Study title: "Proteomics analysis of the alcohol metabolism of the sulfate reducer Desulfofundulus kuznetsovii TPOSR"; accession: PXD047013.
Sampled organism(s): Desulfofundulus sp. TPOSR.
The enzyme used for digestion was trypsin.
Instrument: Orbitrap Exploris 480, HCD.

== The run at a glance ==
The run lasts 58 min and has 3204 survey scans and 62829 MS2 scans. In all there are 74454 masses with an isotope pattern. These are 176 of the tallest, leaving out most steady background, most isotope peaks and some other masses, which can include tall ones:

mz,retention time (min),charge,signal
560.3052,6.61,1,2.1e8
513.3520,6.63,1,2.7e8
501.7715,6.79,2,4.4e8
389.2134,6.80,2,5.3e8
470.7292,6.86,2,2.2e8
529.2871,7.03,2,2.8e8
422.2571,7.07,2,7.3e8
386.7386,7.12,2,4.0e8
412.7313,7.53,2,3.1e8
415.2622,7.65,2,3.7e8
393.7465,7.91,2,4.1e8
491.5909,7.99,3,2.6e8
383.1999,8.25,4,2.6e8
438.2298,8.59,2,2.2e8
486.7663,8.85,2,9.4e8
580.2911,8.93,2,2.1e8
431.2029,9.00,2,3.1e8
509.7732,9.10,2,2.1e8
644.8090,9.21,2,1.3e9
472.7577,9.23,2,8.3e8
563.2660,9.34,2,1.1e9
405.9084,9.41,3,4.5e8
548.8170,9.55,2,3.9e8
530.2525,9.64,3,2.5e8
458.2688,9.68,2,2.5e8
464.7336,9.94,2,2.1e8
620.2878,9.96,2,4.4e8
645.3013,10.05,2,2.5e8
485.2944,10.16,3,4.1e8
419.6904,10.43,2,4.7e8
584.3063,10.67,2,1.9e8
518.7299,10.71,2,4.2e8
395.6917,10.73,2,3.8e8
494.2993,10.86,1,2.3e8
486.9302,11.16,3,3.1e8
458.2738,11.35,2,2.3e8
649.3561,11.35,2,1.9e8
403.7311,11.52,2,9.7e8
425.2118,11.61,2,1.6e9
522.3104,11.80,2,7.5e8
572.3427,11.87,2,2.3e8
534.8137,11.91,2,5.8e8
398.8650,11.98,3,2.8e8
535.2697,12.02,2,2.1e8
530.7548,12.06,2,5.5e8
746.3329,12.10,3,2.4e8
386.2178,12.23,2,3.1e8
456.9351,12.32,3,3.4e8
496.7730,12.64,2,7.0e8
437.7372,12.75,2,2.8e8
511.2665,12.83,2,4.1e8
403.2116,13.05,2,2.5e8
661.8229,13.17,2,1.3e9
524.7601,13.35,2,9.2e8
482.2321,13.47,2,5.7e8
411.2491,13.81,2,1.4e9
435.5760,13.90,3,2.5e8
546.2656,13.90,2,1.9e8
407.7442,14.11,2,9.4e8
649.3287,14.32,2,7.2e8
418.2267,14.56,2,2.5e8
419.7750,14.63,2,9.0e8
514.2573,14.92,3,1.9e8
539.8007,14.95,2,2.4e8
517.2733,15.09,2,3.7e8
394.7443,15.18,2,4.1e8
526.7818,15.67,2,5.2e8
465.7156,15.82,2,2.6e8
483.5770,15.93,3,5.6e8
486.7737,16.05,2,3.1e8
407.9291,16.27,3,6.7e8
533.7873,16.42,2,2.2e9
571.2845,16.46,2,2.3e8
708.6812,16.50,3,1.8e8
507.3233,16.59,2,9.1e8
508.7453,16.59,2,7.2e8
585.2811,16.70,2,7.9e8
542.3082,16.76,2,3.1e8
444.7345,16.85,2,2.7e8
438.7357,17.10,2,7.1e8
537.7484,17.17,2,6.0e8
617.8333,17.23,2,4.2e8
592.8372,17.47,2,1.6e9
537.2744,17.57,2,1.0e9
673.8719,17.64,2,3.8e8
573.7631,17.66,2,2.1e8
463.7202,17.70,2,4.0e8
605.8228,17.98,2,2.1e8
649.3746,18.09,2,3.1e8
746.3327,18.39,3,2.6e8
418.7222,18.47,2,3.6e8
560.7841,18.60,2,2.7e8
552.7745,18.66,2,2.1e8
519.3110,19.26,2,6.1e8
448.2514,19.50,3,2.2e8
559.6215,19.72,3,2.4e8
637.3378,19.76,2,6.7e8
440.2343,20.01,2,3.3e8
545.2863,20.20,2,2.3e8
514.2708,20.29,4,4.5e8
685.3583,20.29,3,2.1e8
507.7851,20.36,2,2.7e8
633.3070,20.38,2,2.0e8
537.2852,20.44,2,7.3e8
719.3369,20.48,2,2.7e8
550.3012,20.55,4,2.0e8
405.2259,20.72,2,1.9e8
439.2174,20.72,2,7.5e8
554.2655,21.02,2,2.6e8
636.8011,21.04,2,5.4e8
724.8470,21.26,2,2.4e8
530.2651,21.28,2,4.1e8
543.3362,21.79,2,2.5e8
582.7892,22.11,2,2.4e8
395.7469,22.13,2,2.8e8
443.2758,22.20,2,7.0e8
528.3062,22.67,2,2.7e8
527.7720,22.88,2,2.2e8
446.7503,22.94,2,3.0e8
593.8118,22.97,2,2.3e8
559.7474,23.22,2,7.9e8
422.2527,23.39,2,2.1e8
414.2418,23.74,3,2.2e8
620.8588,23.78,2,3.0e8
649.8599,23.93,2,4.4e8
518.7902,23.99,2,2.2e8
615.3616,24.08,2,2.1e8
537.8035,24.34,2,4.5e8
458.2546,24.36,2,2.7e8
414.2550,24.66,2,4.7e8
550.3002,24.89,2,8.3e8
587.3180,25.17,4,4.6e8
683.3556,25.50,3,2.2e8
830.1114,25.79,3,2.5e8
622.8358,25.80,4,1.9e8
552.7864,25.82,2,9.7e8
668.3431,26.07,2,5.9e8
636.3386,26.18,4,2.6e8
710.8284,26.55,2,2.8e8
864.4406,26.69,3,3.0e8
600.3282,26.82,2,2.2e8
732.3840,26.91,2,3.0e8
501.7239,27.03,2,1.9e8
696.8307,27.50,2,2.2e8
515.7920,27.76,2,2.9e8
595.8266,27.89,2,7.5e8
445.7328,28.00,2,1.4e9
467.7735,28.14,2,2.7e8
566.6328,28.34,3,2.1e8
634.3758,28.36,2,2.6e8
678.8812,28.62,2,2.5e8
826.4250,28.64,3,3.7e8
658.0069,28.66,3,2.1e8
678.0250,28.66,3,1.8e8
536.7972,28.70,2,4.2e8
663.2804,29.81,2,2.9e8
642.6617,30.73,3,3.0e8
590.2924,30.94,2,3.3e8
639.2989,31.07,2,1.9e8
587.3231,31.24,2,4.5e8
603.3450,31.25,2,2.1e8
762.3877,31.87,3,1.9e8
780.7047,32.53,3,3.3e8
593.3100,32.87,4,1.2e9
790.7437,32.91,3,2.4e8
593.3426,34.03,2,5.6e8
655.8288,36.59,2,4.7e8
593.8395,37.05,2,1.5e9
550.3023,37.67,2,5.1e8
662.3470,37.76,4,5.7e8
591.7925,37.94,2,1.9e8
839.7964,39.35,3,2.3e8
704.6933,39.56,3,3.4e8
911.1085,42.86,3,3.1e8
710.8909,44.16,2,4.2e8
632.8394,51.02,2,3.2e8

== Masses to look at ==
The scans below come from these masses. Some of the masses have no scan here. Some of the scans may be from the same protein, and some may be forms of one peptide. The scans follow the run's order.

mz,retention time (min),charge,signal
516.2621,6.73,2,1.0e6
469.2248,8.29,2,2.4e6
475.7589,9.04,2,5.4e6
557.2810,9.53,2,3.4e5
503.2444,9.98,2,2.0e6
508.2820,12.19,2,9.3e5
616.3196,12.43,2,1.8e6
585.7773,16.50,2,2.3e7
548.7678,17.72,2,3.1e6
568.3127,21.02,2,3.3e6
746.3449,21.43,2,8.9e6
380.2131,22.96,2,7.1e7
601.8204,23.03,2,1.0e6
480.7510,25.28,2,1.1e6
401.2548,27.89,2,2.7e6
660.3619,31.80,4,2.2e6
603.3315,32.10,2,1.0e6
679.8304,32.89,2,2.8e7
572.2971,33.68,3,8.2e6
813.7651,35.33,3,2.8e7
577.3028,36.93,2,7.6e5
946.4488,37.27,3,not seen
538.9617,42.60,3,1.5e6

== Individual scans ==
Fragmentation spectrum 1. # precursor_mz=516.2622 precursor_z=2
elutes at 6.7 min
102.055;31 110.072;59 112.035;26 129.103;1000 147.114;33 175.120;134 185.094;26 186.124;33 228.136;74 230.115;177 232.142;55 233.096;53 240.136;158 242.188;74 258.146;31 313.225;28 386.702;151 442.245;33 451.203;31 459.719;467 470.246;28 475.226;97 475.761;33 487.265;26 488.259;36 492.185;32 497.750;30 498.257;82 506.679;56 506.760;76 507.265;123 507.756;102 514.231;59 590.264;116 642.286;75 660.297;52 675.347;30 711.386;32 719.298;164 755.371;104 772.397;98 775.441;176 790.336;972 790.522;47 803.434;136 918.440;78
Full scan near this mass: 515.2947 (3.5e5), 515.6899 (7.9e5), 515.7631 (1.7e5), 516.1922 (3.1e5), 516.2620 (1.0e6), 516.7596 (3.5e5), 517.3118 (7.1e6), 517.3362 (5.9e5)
Annotated peaks: 175.120 [y1 +R]; 232.142 [y2 +G]; 475.226 [y4 +NE]; 590.264 [y5 +D]; 719.298 [y6 +E]; 790.336 [y7 +A]; 918.440 [y8 +K]; 459.719 [y8(2+)]; 242.188 [b2 +IK]; 313.225 [b3 +A]; 451.203 [y8-NH3(2+)]; 507.265 [prec-H2O(2+)]; 507.756 [prec-NH3(2+)]; 102.055 [immonium E]
Assignment: IKAEDNEGR
Est. probability: 99%
Protein: 4-hydroxy-3-methylbut-2-enyl diphosphate reductase (ispH, A0A1M6HHQ0, Desulfofundulus thermosubterraneus)

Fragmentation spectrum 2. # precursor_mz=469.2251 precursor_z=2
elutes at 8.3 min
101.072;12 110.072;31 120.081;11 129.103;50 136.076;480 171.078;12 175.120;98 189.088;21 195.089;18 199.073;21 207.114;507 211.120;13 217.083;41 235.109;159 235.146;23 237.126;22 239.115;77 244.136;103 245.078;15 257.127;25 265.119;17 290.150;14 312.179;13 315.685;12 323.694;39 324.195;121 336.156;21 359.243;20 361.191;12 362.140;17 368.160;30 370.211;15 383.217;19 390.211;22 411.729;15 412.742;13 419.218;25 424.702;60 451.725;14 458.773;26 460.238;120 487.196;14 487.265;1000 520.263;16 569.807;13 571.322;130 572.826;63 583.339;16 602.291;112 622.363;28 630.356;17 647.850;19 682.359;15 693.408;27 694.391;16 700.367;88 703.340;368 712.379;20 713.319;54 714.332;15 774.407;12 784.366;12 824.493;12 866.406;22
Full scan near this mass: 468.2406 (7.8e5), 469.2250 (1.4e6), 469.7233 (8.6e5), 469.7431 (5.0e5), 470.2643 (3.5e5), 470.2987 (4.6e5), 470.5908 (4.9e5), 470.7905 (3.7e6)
Annotated peaks: 175.120 [y1 +R]; 390.211 [y3 +SQ]; 487.265 [y4 +P]; 244.136 [y4(2+)]; 602.291 [y5 +D]; 703.340 [y6 +T]; 866.406 [y7 +Y]; 235.109 [b2 +AY]; 336.156 [b3 +T]; 424.702 [y7-H2O(2+)]; 207.114 [a2]; 189.088 [TD-CO internal]; 199.073 [TD-H2O internal]; 217.083 [TD internal]; 237.126 [YT-CO internal]; 265.119 [YT internal]; 101.072 [immonium Q]; 136.076 [immonium Y]
Assignment: AYTDPSQR
Est. probability: 99%
Protein: Glutaryl-CoA dehydrogenase (Non-decarboxylating) (SAMN02745219_00003, A0A1M6A4N6, Desulfofundulus thermosubterraneus)

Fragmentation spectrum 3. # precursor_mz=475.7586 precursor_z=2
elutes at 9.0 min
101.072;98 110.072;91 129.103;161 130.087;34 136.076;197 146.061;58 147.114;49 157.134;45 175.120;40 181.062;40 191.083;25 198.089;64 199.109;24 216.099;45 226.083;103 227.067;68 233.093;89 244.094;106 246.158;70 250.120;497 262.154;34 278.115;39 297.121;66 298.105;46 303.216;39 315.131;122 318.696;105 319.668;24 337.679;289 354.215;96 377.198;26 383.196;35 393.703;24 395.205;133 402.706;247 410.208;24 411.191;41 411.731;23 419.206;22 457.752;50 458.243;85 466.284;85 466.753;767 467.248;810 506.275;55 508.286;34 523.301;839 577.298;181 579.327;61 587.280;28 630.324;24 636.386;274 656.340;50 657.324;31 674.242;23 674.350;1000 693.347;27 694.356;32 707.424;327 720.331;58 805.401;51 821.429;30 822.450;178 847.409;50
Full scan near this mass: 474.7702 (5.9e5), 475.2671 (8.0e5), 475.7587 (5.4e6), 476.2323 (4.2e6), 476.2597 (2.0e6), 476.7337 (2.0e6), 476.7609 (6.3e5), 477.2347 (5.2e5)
Annotated peaks: 147.114 [y1 +K]; 303.216 [y2 +R]; 466.284 [y3 +Y]; 523.301 [y4 +G]; 262.154 [y4(2+)]; 636.386 [y5 +L]; 318.696 [y5(2+)]; 707.424 [y6 +A]; 354.215 [y6(2+)]; 822.450 [y7 +D]; 411.731 [y7(2+)]; 244.094 [b2 +QD]; 315.131 [b3 +A]; 402.706 [b7(2+)]; 129.103 [y1-H2O]; 130.087 [y1-NH3]; 506.275 [y4-NH3]; 226.083 [b2-H2O]; 227.067 [b2-NH3]; 297.121 [b3-H2O]; 298.105 [b3-NH3]; 410.208 [b4-H2O]; 411.191 [b4-NH3]; 393.703 [b7-H2O(2+)]; 101.072 [a1]; 216.099 [a2]; 466.753 [prec-H2O(2+)]; 467.248 [prec-NH3(2+)]; 377.198 [GYR internal]; 136.076 [immonium Y]
Assignment: QDALGYRK
Est. probability: 99%
Protein: Glutaryl-CoA dehydrogenase (Non-decarboxylating) (SAMN02745219_00003, A0A1M6A4N6, Desulfofundulus thermosubterraneus)

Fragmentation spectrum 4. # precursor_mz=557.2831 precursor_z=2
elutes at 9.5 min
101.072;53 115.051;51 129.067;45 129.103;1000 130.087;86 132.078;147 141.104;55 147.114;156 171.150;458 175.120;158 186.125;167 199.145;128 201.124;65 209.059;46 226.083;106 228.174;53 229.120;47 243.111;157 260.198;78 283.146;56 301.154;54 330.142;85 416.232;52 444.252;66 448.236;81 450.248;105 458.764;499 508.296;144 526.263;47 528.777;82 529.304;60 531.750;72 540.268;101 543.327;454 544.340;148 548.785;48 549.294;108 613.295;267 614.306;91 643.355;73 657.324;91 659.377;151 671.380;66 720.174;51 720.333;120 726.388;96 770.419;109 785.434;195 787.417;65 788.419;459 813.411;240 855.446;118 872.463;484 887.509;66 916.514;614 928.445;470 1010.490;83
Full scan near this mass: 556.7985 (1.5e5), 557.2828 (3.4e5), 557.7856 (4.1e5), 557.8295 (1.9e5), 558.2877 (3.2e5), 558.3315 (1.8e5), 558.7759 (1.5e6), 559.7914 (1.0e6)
Annotated peaks: 175.120 [y1 +R]; 526.263 [y4 +STY]; 613.295 [y5 +S]; 726.388 [y6 +L]; 813.411 [y7 +S]; 928.445 [y8 +D]; 528.777 [y9(2+) +K]; 186.125 [b2 +GK]; 301.154 [b3 +D]; 283.146 [b3-H2O]; 657.324 [b7-H2O]
Assignment: GKDSLSSTYR
Est. probability: 99%
Protein: Phosphoribosylformylglycinamidine synthase subunit PurL (purL, A0A1M6J4M5, Desulfofundulus thermosubterraneus)

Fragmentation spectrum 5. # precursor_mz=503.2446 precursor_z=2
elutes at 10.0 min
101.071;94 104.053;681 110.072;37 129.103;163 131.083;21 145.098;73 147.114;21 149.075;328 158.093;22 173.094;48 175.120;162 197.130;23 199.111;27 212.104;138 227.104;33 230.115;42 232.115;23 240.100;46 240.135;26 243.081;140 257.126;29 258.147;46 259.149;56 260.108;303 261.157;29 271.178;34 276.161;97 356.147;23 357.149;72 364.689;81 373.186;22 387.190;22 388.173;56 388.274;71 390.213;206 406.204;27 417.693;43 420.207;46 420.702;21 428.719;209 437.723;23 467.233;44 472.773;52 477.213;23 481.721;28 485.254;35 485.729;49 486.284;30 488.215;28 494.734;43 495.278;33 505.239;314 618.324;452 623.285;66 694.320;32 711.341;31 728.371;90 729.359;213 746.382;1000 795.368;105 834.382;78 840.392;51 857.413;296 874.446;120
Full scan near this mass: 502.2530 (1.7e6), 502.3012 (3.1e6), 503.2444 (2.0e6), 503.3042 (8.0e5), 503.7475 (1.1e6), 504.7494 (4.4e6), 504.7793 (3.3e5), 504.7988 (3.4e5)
Annotated peaks: 175.120 [y1 +R]; 390.213 [y3 +NT]; 505.239 [y4 +D]; 618.324 [y5 +L]; 746.382 [y6 +Q]; 874.446 [y7 +Q]; 437.723 [y7(2+)]; 260.108 [b2 +MQ]; 158.093 [y1-NH3]; 373.186 [y3-NH3]; 488.215 [y4-NH3]; 728.371 [y6-H2O]; 729.359 [y6-NH3]; 364.689 [y6-H2O(2+)]; 857.413 [y7-NH3]; 428.719 [y7-H2O(2+)]; 243.081 [b2-NH3]; 232.115 [a2]; 494.734 [prec-NH3(2+)]; 257.126 [QQ internal]; 101.071 [immonium Q]; 104.053 [immonium M]
Assignment: MQQLDNTR
Est. probability: 99%
Protein: Glutaryl-CoA dehydrogenase (Non-decarboxylating) (SAMN02745219_00003, A0A1M6A4N6, Desulfofundulus thermosubterraneus)

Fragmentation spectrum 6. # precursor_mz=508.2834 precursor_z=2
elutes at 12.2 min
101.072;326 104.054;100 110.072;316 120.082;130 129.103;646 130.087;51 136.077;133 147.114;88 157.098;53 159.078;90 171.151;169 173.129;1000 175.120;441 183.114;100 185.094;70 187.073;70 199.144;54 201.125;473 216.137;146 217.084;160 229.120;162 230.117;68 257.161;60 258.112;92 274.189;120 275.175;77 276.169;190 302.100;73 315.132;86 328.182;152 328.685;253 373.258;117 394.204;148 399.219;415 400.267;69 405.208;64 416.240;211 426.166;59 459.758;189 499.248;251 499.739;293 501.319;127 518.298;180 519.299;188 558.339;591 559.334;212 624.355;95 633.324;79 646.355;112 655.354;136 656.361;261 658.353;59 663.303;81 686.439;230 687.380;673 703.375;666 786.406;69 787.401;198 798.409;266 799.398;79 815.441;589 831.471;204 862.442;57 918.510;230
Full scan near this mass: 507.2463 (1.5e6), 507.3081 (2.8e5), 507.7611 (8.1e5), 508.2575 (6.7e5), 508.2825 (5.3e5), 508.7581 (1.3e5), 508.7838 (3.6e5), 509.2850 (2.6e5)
Annotated peaks: 175.120 [y1 +R]; 274.189 [y2 +V]; 373.258 [y3 +V]; 501.319 [y4 +Q]; 558.339 [y5 +G]; 687.380 [y6 +E]; 815.441 [y7 +Q]; 201.125 [b2 +SL]; 257.161 [y2-NH3]; 798.409 [y7-NH3]; 399.219 [y7-H2O(2+)]; 183.114 [b2-H2O]; 173.129 [a2]; 315.132 [QEG internal]; 101.072 [immonium Q]
Assignment: SLQEGQVVR
Est. probability: 99%
Protein: 4-hydroxy-3-methylbut-2-enyl diphosphate reductase (ispH, A0A1M6HHQ0, Desulfofundulus thermosubterraneus)

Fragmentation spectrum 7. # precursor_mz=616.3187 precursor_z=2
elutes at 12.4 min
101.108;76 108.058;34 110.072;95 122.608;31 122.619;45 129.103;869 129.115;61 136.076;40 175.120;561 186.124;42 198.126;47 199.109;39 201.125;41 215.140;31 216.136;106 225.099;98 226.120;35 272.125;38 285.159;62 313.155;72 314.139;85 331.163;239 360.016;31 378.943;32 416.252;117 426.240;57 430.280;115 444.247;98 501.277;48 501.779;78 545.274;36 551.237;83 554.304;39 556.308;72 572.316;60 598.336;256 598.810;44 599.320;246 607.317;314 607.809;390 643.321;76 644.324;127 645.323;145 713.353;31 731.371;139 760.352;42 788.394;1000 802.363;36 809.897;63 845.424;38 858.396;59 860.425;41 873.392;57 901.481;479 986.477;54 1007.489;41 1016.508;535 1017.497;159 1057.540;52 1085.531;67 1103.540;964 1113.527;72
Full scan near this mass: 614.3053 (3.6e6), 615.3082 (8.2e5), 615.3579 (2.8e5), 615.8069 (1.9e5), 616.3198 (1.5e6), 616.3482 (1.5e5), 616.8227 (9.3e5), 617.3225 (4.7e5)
Annotated peaks: 175.120 [y1 +R]; 430.280 [y4 +ALA]; 731.371 [y7 +DGE]; 788.394 [y8 +G]; 901.481 [y9 +I]; 1016.508 [y10 +D]; 1103.540 [y11 +S]; 216.136 [b2 +KS]; 331.163 [b3 +D]; 444.247 [b4 +I]; 802.363 [b8]; 873.392 [b9 +A]; 986.477 [b10 +L]; 598.336 [y6-H2O]; 599.320 [y6-NH3]; 1085.531 [y11-H2O]; 198.126 [b2-H2O]; 199.109 [b2-NH3]; 313.155 [b3-H2O]; 314.139 [b3-NH3]; 426.240 [b4-H2O]; 101.108 [a1]; 416.252 [a4]; 607.317 [prec-H2O(2+)]; 607.809 [prec-NH3(2+)]; 129.115 [immonium R]
Assignment: KSDIGDGEALAR
Est. probability: 99%
Protein: tRNA modification GTPase MnmE (mnmE, A0A1M6D2D5, Desulfofundulus thermosubterraneus)

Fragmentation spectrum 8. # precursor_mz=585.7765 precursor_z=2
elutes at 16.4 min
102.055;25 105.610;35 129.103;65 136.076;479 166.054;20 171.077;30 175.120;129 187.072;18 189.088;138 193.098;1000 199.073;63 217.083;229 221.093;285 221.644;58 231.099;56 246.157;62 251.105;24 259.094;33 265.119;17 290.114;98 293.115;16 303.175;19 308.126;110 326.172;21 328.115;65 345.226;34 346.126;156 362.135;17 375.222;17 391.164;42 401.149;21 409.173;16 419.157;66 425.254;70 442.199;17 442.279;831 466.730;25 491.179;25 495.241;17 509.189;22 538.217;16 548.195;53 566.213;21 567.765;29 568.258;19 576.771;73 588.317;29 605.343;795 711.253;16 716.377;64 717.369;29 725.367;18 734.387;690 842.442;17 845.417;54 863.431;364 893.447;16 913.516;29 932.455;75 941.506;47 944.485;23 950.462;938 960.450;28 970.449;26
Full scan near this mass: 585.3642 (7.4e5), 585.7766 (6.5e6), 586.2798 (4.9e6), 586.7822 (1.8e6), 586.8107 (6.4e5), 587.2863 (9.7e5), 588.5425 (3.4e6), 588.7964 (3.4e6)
Annotated peaks: 175.120 [y1 +R]; 246.157 [y2 +A]; 345.226 [y3 +V]; 442.279 [y4 +P]; 605.343 [y5 +Y]; 303.175 [y5(2+)]; 734.387 [y6 +E]; 863.431 [y7 +E]; 950.462 [y8 +S]; 221.093 [b2 +GY]; 308.126 [b3 +S]; 566.213 [b5 +EE]; 425.254 [y4-NH3]; 588.317 [y5-NH3]; 716.377 [y6-H2O]; 845.417 [y7-H2O]; 932.455 [y8-H2O]; 466.730 [y8-H2O(2+)]; 290.114 [b3-H2O]; 419.157 [b4-H2O]; 193.098 [a2]; 538.217 [a5]; 576.771 [prec-H2O(2+)]; 189.088 [SE-CO internal]; 199.073 [SE-H2O internal]; 217.083 [SE internal]; 231.099 [EE-CO internal]; 251.105 [YS internal]; 259.094 [EE internal]; 265.119 [EY-CO internal]; 293.115 [EY internal]; 328.115 [SEE-H2O internal]; 346.126 [SEE internal]; 509.189 [YSEE internal]; 102.055 [immonium E]; 136.076 [immonium Y]
Assignment: GYSEEYPVAR
Est. probability: 99%
Protein: Glutaryl-CoA dehydrogenase (Non-decarboxylating) (SAMN02745219_00003, A0A1M6A4N6, Desulfofundulus thermosubterraneus)

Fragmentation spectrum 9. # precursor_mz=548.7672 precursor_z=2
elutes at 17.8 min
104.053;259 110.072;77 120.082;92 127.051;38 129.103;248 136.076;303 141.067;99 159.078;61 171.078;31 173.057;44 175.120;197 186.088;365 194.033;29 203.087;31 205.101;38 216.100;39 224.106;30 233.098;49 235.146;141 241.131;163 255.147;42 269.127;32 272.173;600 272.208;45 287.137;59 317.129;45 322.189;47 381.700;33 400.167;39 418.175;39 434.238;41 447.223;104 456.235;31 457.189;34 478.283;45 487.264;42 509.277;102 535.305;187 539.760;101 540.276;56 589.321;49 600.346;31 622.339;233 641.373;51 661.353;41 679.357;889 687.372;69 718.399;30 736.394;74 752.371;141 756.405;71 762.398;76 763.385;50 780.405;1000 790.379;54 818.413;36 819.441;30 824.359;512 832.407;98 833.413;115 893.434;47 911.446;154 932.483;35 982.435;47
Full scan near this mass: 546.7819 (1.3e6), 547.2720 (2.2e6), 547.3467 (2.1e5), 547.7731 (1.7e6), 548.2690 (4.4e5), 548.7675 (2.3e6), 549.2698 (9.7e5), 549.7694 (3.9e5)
Annotated peaks: 175.120 [y1 +R]; 322.189 [y2 +F]; 478.283 [y4 +GV]; 535.305 [y5 +G]; 622.339 [y6 +S]; 679.357 [y7 +G]; 780.405 [y8 +T]; 911.446 [y9 +M]; 186.088 [b3 +GGA]; 317.129 [b4 +M]; 418.175 [b5 +T]; 661.353 [y7-H2O]; 762.398 [y8-H2O]; 763.385 [y8-NH3]; 381.700 [y8-H2O(2+)]; 893.434 [y9-H2O]; 447.223 [y9-H2O(2+)]; 400.167 [b5-H2O]; 457.189 [b6-H2O]; 539.760 [prec-H2O(2+)]; 141.067 [TG-H2O internal]; 159.078 [TG internal]; 203.087 [AM internal]; 205.101 [MT-CO internal]; 233.098 [MT internal]; 104.053 [immonium M]; 120.082 [immonium F]
Assignment: GGAMTGSGGVFR
Est. probability: 99%
Protein: Phosphoribosylformylglycinamidine synthase subunit PurL (purL, A0A1M6J4M5, Desulfofundulus thermosubterraneus)

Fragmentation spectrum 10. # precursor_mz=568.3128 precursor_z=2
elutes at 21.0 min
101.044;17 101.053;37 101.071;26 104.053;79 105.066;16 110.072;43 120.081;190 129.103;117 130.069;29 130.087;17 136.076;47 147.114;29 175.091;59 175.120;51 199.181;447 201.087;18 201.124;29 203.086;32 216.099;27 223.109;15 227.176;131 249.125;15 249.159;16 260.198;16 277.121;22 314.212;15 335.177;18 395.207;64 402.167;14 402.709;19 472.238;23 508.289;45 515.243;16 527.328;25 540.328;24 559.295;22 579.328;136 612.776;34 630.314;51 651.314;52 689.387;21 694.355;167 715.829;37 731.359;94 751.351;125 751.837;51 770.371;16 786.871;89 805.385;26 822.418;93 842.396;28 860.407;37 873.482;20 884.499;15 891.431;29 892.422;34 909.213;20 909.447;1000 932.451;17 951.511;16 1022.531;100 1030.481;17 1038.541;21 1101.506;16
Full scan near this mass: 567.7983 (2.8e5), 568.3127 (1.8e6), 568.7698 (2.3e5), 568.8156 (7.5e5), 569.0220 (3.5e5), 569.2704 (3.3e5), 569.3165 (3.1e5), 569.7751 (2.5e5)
Annotated peaks: 175.120 [y1 +R]; 395.207 [y3 +GY]; 508.289 [y4 +L]; 579.328 [y5 +A]; 694.355 [y6 +D]; 822.418 [y7 +Q]; 909.447 [y8 +S]; 1022.531 [y9 +I]; 227.176 [b2 +II]; 314.212 [b3 +S]; 805.385 [y7-NH3]; 402.709 [y7-H2O(2+)]; 891.431 [y8-H2O]; 892.422 [y8-NH3]; 199.181 [a2]; 201.124 [IS internal]; 216.099 [SQ internal]; 402.167 [SQDA internal]; 101.071 [immonium Q]; 136.076 [immonium Y]
Assignment: IISQDALGYR
Est. probability: 99%
Protein: Glutaryl-CoA dehydrogenase (Non-decarboxylating) (SAMN02745219_00003, A0A1M6A4N6, Desulfofundulus thermosubterraneus)

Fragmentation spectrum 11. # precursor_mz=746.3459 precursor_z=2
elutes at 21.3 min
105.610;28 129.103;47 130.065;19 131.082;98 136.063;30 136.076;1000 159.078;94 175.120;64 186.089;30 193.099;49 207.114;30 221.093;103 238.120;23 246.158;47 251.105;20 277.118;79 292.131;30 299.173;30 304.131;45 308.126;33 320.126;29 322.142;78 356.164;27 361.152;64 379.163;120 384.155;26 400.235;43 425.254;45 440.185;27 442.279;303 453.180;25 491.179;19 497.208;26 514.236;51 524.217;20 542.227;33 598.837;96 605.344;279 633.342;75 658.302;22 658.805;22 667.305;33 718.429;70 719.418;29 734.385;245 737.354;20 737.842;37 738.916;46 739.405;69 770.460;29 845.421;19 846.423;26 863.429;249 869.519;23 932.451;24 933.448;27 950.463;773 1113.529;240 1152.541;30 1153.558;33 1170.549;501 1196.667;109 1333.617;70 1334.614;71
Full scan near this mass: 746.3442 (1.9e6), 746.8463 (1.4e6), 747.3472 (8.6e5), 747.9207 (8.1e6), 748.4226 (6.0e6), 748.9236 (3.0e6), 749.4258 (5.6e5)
Compared with scan 8, this peptide measures about 321.14 Da heavier. Recurring here: that scan's y1, y2, y4, y5, y6, y7 and y8. Moved by the same mass: scan 8's b2 to 542.227 (b5 here).
Annotated peaks: 175.120 [y1 +R]; 246.158 [y2 +A]; 442.279 [y4 +PV]; 605.344 [y5 +Y]; 734.385 [y6 +E]; 863.429 [y7 +E]; 950.463 [y8 +S]; 1113.529 [y9 +Y]; 1170.549 [y10 +G]; 1333.617 [y11 +Y]; 667.305 [y11(2+)]; 159.078 [b2 +SA]; 322.142 [b3 +Y]; 379.163 [b4 +G]; 542.227 [b5 +Y]; 425.254 [y4-NH3]; 845.421 [y7-H2O]; 932.451 [y8-H2O]; 1152.541 [y10-H2O]; 658.302 [y11-H2O(2+)]; 304.131 [b3-H2O]; 361.152 [b4-H2O]; 524.217 [b5-H2O]; 131.082 [a2]; 514.236 [a5]; 193.099 [YG-CO internal]; 221.093 [YG internal]; 251.105 [YS internal]; 292.131 [AYG internal]; 308.126 [GYS internal]; 384.155 [YGY internal]; 136.076 [immonium Y]; 658.805 [y11-H2O(2+) iso1]; 933.448 [y8-H2O iso1]; 1334.614 [y11 iso1]
Assignment: SAYGYSEEYPVAR
Est. probability: 99%
Protein: Glutaryl-CoA dehydrogenase (Non-decarboxylating) (SAMN02745219_00003, A0A1M6A4N6, Desulfofundulus thermosubterraneus)

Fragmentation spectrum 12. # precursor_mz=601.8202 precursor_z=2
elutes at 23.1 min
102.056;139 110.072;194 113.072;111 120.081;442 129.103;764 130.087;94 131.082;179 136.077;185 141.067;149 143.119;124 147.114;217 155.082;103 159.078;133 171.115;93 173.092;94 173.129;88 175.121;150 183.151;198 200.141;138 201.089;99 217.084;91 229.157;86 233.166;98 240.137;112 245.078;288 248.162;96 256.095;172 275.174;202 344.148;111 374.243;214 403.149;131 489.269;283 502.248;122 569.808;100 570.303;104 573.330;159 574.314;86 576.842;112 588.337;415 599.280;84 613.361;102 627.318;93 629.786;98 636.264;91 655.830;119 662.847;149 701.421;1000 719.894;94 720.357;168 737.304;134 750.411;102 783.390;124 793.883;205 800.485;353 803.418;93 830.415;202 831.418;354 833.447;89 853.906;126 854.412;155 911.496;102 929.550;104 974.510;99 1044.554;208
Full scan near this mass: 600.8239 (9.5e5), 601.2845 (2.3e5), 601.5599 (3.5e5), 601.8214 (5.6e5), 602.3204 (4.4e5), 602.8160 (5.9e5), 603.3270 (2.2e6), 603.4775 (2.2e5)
Annotated peaks: 147.114 [y1 +K]; 275.174 [y3 +GA]; 374.243 [y4 +V]; 489.269 [y5 +D]; 588.337 [y6 +V]; 701.421 [y7 +L]; 800.485 [y8 +V]; 1044.554 [y10 +DE]; 159.078 [b2 +GT]; 403.149 [b4 +DE]; 129.103 [y1-H2O]; 130.087 [y1-NH3]; 200.141 [y2-H2O]; 141.067 [b2-H2O]; 256.095 [b3-H2O]; 131.082 [a2]; 344.148 [DEV internal]; 102.056 [immonium E]
Assignment: GTDEVLVDVGAK
Est. probability: 99%
Protein: 4-hydroxy-3-methylbut-2-enyl diphosphate reductase (ispH, A0A1M6HHQ0, Desulfofundulus thermosubterraneus)

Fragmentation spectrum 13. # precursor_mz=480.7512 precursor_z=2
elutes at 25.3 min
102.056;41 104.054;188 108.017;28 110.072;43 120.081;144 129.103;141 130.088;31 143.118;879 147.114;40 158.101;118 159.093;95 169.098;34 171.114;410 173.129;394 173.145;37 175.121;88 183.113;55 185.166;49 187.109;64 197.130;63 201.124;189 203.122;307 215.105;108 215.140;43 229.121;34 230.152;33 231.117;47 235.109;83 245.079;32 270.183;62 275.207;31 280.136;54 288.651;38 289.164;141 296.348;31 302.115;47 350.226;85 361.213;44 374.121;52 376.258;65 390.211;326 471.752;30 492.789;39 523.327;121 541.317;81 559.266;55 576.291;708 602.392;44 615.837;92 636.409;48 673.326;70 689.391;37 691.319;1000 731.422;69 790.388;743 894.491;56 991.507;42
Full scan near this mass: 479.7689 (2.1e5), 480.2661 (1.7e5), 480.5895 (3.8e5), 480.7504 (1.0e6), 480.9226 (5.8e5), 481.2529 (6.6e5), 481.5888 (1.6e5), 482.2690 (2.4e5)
Annotated peaks: 175.121 [y1 +R]; 289.164 [y3 +GG]; 390.211 [y4 +T]; 576.291 [y5 +W]; 288.651 [y5(2+)]; 691.319 [y6 +D]; 790.388 [y7 +V]; 171.114 [b2 +GI]; 270.183 [b3 +V]; 559.266 [y5-NH3]; 280.136 [y5-NH3(2+)]; 143.118 [a2]; 471.752 [prec-H2O(2+)]; 187.109 [VD-CO internal]; 215.105 [VD internal]; 302.115 [DW internal]; 159.093 [immonium W]
Assignment: GIVDWTGGR
Est. probability: 99%
Protein: 4-hydroxy-3-methylbut-2-enyl diphosphate reductase (ispH, A0A1M6HHQ0, Desulfofundulus thermosubterraneus)

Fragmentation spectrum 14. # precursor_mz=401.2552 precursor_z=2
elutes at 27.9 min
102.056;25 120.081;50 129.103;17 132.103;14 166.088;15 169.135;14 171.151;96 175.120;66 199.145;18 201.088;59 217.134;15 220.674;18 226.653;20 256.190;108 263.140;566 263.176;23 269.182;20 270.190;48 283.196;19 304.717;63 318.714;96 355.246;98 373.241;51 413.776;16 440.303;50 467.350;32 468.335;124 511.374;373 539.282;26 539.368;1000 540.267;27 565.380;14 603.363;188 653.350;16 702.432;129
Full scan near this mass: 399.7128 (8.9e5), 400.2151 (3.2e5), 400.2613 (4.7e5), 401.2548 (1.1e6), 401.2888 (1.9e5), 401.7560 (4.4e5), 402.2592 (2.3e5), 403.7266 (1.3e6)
Annotated peaks: 166.088 [y1 +F]; 263.140 [y2 +P]; 603.363 [y5 +RLA]; 702.432 [y6 +V]; 199.145 [b2 +VV]; 355.246 [b3 +R]; 468.335 [b4 +L]; 539.368 [b5 +A]; 270.190 [b5(2+)]; 318.714 [b6(2+) +P]; 171.151 [a2]; 511.374 [a5]; 440.303 [VRLA internal]; 120.081 [immonium F]
Assignment: VVRLAPF
Est. probability: 99%
Protein: 4-hydroxy-3-methylbut-2-enyl diphosphate reductase (ispH, A0A1M6HHQ0, Desulfofundulus thermosubterraneus)

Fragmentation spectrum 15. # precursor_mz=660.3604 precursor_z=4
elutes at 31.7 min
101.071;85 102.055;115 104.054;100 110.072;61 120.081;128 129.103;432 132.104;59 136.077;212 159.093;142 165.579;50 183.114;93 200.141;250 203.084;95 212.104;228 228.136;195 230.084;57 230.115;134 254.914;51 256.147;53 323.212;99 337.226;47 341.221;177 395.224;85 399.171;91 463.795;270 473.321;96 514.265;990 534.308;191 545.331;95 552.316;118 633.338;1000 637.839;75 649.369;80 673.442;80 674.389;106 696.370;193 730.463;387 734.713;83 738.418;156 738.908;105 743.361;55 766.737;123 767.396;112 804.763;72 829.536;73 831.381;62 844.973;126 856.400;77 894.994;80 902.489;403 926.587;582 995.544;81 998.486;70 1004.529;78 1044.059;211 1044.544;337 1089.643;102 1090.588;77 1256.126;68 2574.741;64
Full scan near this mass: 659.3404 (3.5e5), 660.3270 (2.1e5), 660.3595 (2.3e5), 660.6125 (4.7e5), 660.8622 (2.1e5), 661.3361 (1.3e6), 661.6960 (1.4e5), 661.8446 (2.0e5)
Annotated peaks: 473.321 [y4]; 673.442 [y6 +SI]; 337.226 [y6(2+)]; 730.463 [y7 +G]; 829.536 [y8 +V]; 926.587 [y9 +P]; 463.795 [y9(2+)]; 1089.643 [y10 +Y]; 545.331 [y10(2+)]; 738.418 [y13(2+) +EEK]; 844.973 [y15(2+) +NV]; 902.489 [y16(2+) +D]; 995.544 [y17(2+) +W]; 1044.059 [y18(2+) +P]; 696.370 [y18(3+)]; 766.737 [y20(3+) +PN]; 228.136 [b2 +QV]; 341.221 [b3 +L]; 552.316 [b5 +PN]; 649.369 [b6 +P]; 129.103 [y1-H2O]; 323.212 [b3-H2O]; 534.308 [b5-H2O]; 101.071 [a1]; 200.141 [a2]; 212.104 [PN internal]; 399.171 [PWD internal]; 102.055 [immonium E]; 136.077 [immonium Y]; 159.093 [immonium W]
Assignment: QVLPNPWDNVEEKYPVGSIVRAK
Est. probability: 99%
Protein: 4-hydroxy-3-methylbut-2-enyl diphosphate reductase (ispH, A0A1M6HHQ0, Desulfofundulus thermosubterraneus)

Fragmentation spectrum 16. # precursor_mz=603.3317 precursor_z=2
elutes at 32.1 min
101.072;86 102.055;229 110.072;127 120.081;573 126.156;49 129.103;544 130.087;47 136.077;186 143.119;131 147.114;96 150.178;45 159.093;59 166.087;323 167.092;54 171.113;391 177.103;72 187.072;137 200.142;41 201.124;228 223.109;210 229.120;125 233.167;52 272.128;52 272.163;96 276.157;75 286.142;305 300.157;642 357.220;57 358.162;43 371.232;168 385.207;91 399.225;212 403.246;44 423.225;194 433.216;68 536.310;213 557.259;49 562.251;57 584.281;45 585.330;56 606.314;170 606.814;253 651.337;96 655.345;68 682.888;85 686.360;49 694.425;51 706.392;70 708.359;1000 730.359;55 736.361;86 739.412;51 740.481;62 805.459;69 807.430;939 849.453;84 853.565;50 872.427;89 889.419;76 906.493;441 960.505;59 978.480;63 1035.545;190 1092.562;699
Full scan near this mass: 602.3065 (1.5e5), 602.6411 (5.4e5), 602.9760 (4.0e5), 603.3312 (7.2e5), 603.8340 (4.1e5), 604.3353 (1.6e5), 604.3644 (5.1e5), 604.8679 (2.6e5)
Annotated peaks: 147.114 [y1 +K]; 276.157 [y2 +E]; 423.225 [y3 +F]; 536.310 [y4 +L]; 651.337 [y5 +D]; 708.359 [y6 +G]; 807.430 [y7 +V]; 906.493 [y8 +V]; 1035.545 [y9 +E]; 1092.562 [y10 +G]; 171.113 [b2 +IG]; 300.157 [b3 +E]; 399.225 [b4 +V]; 129.103 [y1-H2O]; 130.087 [y1-NH3]; 143.119 [a2]; 272.163 [a3]; 371.232 [a4]; 187.072 [GE internal]; 201.124 [EV-CO internal]; 229.120 [EV internal]; 272.128 [VGD internal]; 286.142 [GEV internal]; 385.207 [GEVV internal]; 102.055 [immonium E]; 120.081 [immonium F]
Assignment: IGEVVGDLFEK
Est. probability: 90%
Protein: 4-hydroxy-3-methylbut-2-enyl diphosphate reductase (ispH, A0A1M6HHQ0, Desulfofundulus thermosubterraneus)

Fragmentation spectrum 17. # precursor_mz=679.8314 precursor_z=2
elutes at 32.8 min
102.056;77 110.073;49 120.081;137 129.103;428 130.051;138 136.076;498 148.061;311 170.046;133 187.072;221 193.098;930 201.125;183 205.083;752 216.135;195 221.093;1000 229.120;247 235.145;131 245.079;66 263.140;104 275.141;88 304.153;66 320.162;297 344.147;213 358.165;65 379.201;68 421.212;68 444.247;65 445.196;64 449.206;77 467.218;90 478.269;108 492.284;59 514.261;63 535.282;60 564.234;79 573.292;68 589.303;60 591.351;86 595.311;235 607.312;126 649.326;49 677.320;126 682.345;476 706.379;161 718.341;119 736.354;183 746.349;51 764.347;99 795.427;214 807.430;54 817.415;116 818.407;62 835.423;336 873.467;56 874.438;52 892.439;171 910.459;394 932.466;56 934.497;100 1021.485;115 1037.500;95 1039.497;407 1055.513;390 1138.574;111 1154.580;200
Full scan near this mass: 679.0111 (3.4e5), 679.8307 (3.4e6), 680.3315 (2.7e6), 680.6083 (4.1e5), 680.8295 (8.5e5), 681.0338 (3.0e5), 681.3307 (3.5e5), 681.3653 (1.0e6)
Annotated peaks: 148.061 [y1 +E]; 205.083 [y2 +G]; 304.153 [y3 +V]; 467.218 [y4 +Y]; 595.311 [y5 +K]; 682.345 [y6 +S]; 795.427 [y7 +L]; 910.459 [y8 +D]; 1039.497 [y9 +E]; 1138.574 [y10 +V]; 221.093 [b2 +GY]; 320.162 [b3 +V]; 449.206 [b4 +E]; 564.234 [b5 +D]; 677.320 [b6 +L]; 764.347 [b7 +S]; 892.439 [b8 +K]; 1055.513 [b9 +Y]; 1154.580 [b10 +V]; 130.051 [y1-H2O]; 187.072 [y2-H2O]; 1021.485 [y9-H2O]; 746.349 [b7-H2O]; 874.438 [b8-H2O]; 1037.500 [b9-H2O]; 193.098 [a2]; 421.212 [a4]; 649.326 [a6]; 736.354 [a7]; 201.125 [LS internal]; 216.135 [SK internal]; 229.120 [VE internal]; 235.145 [YV-CO internal]; 245.079 [ED internal]; 263.140 [YV internal]; 344.147 [VED internal]; 358.165 [EDL internal]; 379.201 [SKY internal]; 444.247 [DLSK internal]; 445.196 [EDLS internal]; 478.269 [SKYV internal]; 492.284 [LSKY internal]; 102.056 [immonium E]; 136.076 [immonium Y]
Assignment: GYVEDLSKYVGE
Est. probability: 99%
Protein: 4-hydroxy-3-methylbut-2-enyl diphosphate reductase (ispH, A0A1M6HHQ0, Desulfofundulus thermosubterraneus)

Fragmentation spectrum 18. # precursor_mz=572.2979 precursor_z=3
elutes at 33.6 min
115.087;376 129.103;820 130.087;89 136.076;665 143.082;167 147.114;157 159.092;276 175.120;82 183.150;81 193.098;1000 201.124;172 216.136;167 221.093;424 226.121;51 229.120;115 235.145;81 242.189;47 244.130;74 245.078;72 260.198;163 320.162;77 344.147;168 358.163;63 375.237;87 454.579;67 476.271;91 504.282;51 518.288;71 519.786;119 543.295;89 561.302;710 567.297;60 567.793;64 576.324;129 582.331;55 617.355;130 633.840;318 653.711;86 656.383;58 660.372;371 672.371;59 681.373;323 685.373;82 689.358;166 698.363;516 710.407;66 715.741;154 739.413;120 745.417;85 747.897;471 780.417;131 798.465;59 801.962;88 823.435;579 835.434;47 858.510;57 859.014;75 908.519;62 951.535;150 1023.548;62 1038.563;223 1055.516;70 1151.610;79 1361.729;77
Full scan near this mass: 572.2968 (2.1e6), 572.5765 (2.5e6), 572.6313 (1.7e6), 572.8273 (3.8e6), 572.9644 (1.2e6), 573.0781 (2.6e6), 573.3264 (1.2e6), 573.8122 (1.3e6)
Against scan 17, this peptide measures about 356.22 Da heavier. The peaks in common include scan 17's b2, b3 and b9. Shifted by that mass: scan 17's y1 to 504.282 (y4 here), y2 to 561.302 (y5 here), y3 to 660.372 (y6 here), y4 to 823.435 (y7 here), y5 to 951.535 (y8 here).
Annotated peaks: 175.120 [y1 +R]; 375.237 [y3 +TV]; 504.282 [y4 +E]; 561.302 [y5 +G]; 660.372 [y6 +V]; 823.435 [y7 +Y]; 951.535 [y8 +K]; 476.271 [y8(2+)]; 1038.563 [y9 +S]; 519.786 [y9(2+)]; 576.324 [y10(2+) +L]; 633.840 [y11(2+) +D]; 698.363 [y12(2+) +E]; 747.897 [y13(2+) +V]; 221.093 [b2 +GY]; 320.162 [b3 +V]; 1055.516 [b9]; 244.130 [y4-NH3(2+)]; 543.295 [y5-H2O]; 689.358 [y12-H2O(2+)]; 193.098 [a2]; 201.124 [LS internal]; 216.136 [SK internal]; 229.120 [VE internal]; 245.078 [ED internal]; 344.147 [VED internal]; 358.163 [EDL internal]; 136.076 [immonium Y]
Assignment: GYVEDLSKYVGETVR
Est. probability: 99%
Protein: 4-hydroxy-3-methylbut-2-enyl diphosphate reductase (ispH, A0A1M6HHQ0, Desulfofundulus thermosubterraneus)
Probable co-eluting peptide: AAWDKILKPIQDKYVEELK, 4+, precursor 572.58. Ions: 143.082 [b2]; 147.114 [y1]; 260.198 [y2]; 518.288 [y4]; 617.355 [y5]; 685.373 [b6]; 780.417 [y6]; 908.519 [y7]

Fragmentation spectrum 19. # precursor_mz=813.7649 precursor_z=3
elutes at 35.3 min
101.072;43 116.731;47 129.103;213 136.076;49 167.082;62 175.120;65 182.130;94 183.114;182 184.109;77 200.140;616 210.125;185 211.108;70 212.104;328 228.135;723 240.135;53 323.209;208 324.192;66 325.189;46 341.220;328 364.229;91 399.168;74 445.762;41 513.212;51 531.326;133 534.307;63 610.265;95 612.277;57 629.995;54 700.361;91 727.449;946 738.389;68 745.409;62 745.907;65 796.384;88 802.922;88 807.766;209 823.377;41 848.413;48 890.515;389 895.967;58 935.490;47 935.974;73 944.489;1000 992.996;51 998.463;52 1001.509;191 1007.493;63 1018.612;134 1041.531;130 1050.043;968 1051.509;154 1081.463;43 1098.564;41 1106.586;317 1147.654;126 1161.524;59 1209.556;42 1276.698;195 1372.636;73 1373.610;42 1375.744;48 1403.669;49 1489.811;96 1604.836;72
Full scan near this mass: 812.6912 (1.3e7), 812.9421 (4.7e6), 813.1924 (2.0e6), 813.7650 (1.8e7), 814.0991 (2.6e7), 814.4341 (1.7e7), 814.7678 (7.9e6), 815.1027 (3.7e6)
Against scan 15, the neutral mass is about 199.14 Da lighter. Shared peaks include that scan's b2 and b3. Shifted by that mass, divided by the ion's charge: scan 15's y7 to 531.326 (y5 here), y9 to 727.449 (y7 here), y9(2+) to 364.229 (y7(2+) here), y10 to 890.515 (y8 here), y10(2+) to 445.762 (y8(2+) here).
Annotated peaks: 175.120 [y1 +R]; 531.326 [y5]; 727.449 [y7 +PV]; 364.229 [y7(2+)]; 890.515 [y8 +Y]; 445.762 [y8(2+)]; 1018.612 [y9 +K]; 1147.654 [y10 +E]; 1276.698 [y11 +E]; 1489.811 [y13 +NV]; 745.409 [y13(2+)]; 1604.836 [y14 +D]; 802.922 [y14(2+)]; 895.967 [y15(2+) +W]; 944.489 [y16(2+) +P]; 1001.509 [y17(2+) +N]; 1050.043 [y18(2+) +P]; 700.361 [y18(3+)]; 1106.586 [y19(2+) +L]; 228.135 [b2 +QV]; 341.220 [b3 +L]; 935.490 [y16-H2O(2+)]; 935.974 [y16-NH3(2+)]; 992.996 [y17-NH3(2+)]; 1041.531 [y18-NH3(2+)]; 210.125 [b2-H2O]; 211.108 [b2-NH3]; 323.209 [b3-H2O]; 324.192 [b3-NH3]; 534.307 [b5-H2O]; 1403.669 [b12-H2O]; 848.413 [b14-NH3(2+)]; 101.072 [a1]; 200.140 [a2]; 807.766 [prec-H2O(3+)]; 184.109 [PN-CO internal]; 212.104 [PN internal]; 325.189 [LPN internal]; 399.168 [PWD internal]; 513.212 [NPWD internal]; 610.265 [PNPWD internal]; 612.277 [PWDNV internal]; 136.076 [immonium Y]; 745.907 [y13(2+) iso1]
Assignment: QVLPNPWDNVEEKYPVGSIVR
Est. probability: 99%
Protein: 4-hydroxy-3-methylbut-2-enyl diphosphate reductase (ispH, A0A1M6HHQ0, Desulfofundulus thermosubterraneus)

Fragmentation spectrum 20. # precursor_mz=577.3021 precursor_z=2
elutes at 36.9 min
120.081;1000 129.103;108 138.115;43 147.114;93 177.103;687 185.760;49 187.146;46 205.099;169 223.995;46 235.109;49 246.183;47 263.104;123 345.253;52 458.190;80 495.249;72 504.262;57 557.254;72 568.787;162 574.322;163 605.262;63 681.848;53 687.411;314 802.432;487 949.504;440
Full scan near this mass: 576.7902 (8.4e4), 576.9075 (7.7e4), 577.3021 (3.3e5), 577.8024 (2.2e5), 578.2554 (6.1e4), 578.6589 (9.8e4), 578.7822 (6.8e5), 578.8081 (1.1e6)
Annotated peaks: 147.114 [y1 +K]; 246.183 [y2 +V]; 345.253 [y3 +V]; 574.322 [y5 +ND]; 687.411 [y6 +I]; 802.432 [y7 +D]; 949.504 [y8 +F]; 205.099 [b2 +GF]; 129.103 [y1-H2O]; 177.103 [a2]; 568.787 [prec-NH3(2+)]; 235.109 [FD-CO internal]; 263.104 [FD internal]; 458.190 [DIND internal]; 120.081 [immonium F]
Assignment: GFFDINDVVK
Est. probability: 99%
Protein: Tetrapyrrole methylase family protein / MazG family protein (SAMN02745219_01012, A0A1M6DV47, Desulfofundulus thermosubterraneus)

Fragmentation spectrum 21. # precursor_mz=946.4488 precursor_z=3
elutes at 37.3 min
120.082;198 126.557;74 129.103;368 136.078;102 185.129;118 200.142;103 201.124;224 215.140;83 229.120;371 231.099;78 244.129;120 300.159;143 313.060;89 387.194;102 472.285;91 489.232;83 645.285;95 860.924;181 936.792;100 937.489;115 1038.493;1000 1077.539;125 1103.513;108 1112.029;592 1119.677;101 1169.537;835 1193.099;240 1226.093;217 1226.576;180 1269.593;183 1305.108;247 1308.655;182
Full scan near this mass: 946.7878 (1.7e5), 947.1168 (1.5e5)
Annotated peaks: 860.924 [y15(2+)]; 1038.493 [y18(2+) +PEE]; 1112.029 [y19(2+) +F]; 1169.537 [y20(2+) +D]; 1226.093 [y21(2+) +I]; 1269.593 [y22(2+) +S]; 1305.108 [y23(2+) +A]; 229.120 [b2 +VE]; 300.159 [b3 +A]; 387.194 [b4 +S]; 1103.513 [y9-NH3]; 201.124 [a2]; 120.082 [immonium F]
Assignment: VEASIDFPEEGIEEATREDMVESVR
Est. probability: 90%
Protein: tRNA modification GTPase MnmE (mnmE, A0A1M6D2D5, Desulfofundulus thermosubterraneus)

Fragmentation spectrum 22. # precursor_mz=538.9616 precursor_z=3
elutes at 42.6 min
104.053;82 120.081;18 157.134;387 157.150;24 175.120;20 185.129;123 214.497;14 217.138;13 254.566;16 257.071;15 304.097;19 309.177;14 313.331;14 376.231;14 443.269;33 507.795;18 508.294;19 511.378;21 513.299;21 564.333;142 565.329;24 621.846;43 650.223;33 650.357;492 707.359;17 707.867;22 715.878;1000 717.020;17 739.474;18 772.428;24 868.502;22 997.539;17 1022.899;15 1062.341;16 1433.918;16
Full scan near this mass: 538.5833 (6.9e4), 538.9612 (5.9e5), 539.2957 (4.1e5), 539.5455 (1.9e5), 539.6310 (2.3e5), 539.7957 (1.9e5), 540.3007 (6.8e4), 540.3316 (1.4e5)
Annotated peaks: 175.120 [y1 +R]; 443.269 [y7(2+)]; 507.795 [y8(2+) +E]; 564.333 [y9(2+) +L]; 621.846 [y10(2+) +D]; 650.357 [y11(2+) +G]; 715.878 [y12(2+) +M]; 185.129 [b2 +AI]; 868.502 [y7-NH3]; 997.539 [y8-NH3]; 707.359 [y12-NH3(2+)]; 157.134 [a2]; 304.097 [MGD internal]; 104.053 [immonium M]; 508.294 [y8(2+) iso1]; 707.867 [y12-NH3(2+) iso1]
Assignment: AIMGDLEELLRQAR
Est. probability: 99%
Protein: tRNA modification GTPase MnmE (mnmE, A0A1M6D2D5, Desulfofundulus thermosubterraneus)

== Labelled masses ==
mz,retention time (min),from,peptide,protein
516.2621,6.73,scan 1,IKAEDNEGR,ispH
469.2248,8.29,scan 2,AYTDPSQR,Glutaryl-CoA dehydrogenase (Non-decarboxylating) (A0A1M6A4N6)
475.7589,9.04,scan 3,QDALGYRK,Glutaryl-CoA dehydrogenase (Non-decarboxylating) (A0A1M6A4N6)
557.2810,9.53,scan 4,GKDSLSSTYR,purL
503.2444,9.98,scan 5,MQQLDNTR,Glutaryl-CoA dehydrogenase (Non-decarboxylating) (A0A1M6A4N6)
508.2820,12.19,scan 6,SLQEGQVVR,ispH
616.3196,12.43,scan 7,KSDIGDGEALAR,mnmE
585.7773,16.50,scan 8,GYSEEYPVAR,Glutaryl-CoA dehydrogenase (Non-decarboxylating) (A0A1M6A4N6)
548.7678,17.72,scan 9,GGAMTGSGGVFR,purL
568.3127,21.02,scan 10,IISQDALGYR,Glutaryl-CoA dehydrogenase (Non-decarboxylating) (A0A1M6A4N6)
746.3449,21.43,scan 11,SAYGYSEEYPVAR,Glutaryl-CoA dehydrogenase (Non-decarboxylating) (A0A1M6A4N6)
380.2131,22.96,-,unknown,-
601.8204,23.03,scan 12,GTDEVLVDVGAK,ispH
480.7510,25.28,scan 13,GIVDWTGGR,ispH
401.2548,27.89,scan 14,VVRLAPF,ispH
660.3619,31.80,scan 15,QVLPNPWDNVEEKYPVGSIVRAK,ispH
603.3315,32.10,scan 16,IGEVVGDLFEK,ispH
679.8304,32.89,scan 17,GYVEDLSKYVGE,ispH
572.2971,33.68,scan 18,GYVEDLSKYVGETVR,ispH
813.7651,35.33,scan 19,QVLPNPWDNVEEKYPVGSIVR,ispH
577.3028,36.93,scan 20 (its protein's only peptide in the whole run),GFFDINDVVK,Tetrapyrrole methylase family protein / MazG family protein (A0A1M6DV47) (rests on one peptide)
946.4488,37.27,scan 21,VEASIDFPEEGIEEATREDMVESVR,mnmE
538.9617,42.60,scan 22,AIMGDLEELLRQAR,mnmE

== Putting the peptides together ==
- Scans 1, 6, 12, 13, 14, 15, 16, 17, 18 and 19: 10 peptides of 4-hydroxy-3-methylbut-2-enyl diphosphate reductase (ispH, A0A1M6HHQ0, Desulfofundulus thermosubterraneus). These scans cover residues 107-115, 356-367, 400-408, 465-479, 514-522, 587-616 and 699-709 of its 709 residues.
- Scans 2, 3, 5, 8, 10 and 11: 6 peptides of Glutaryl-CoA dehydrogenase (Non-decarboxylating) (SAMN02745219_00003, A0A1M6A4N6, Desulfofundulus thermosubterraneus). These scans cover residues 170-177, 236-243, 339-351 and 372-382 of its 387 residues.
- Scans 4 and 9: 2 peptides of Phosphoribosylformylglycinamidine synthase subunit PurL (purL, A0A1M6J4M5, Desulfofundulus thermosubterraneus). These scans cover residues 295-306 and 737-746 of its 957 residues.
- Scans 7, 21 and 22: 3 peptides of tRNA modification GTPase MnmE (mnmE, A0A1M6D2D5, Desulfofundulus thermosubterraneus). These scans cover residues 176-214 and 337-348 of its 461 residues.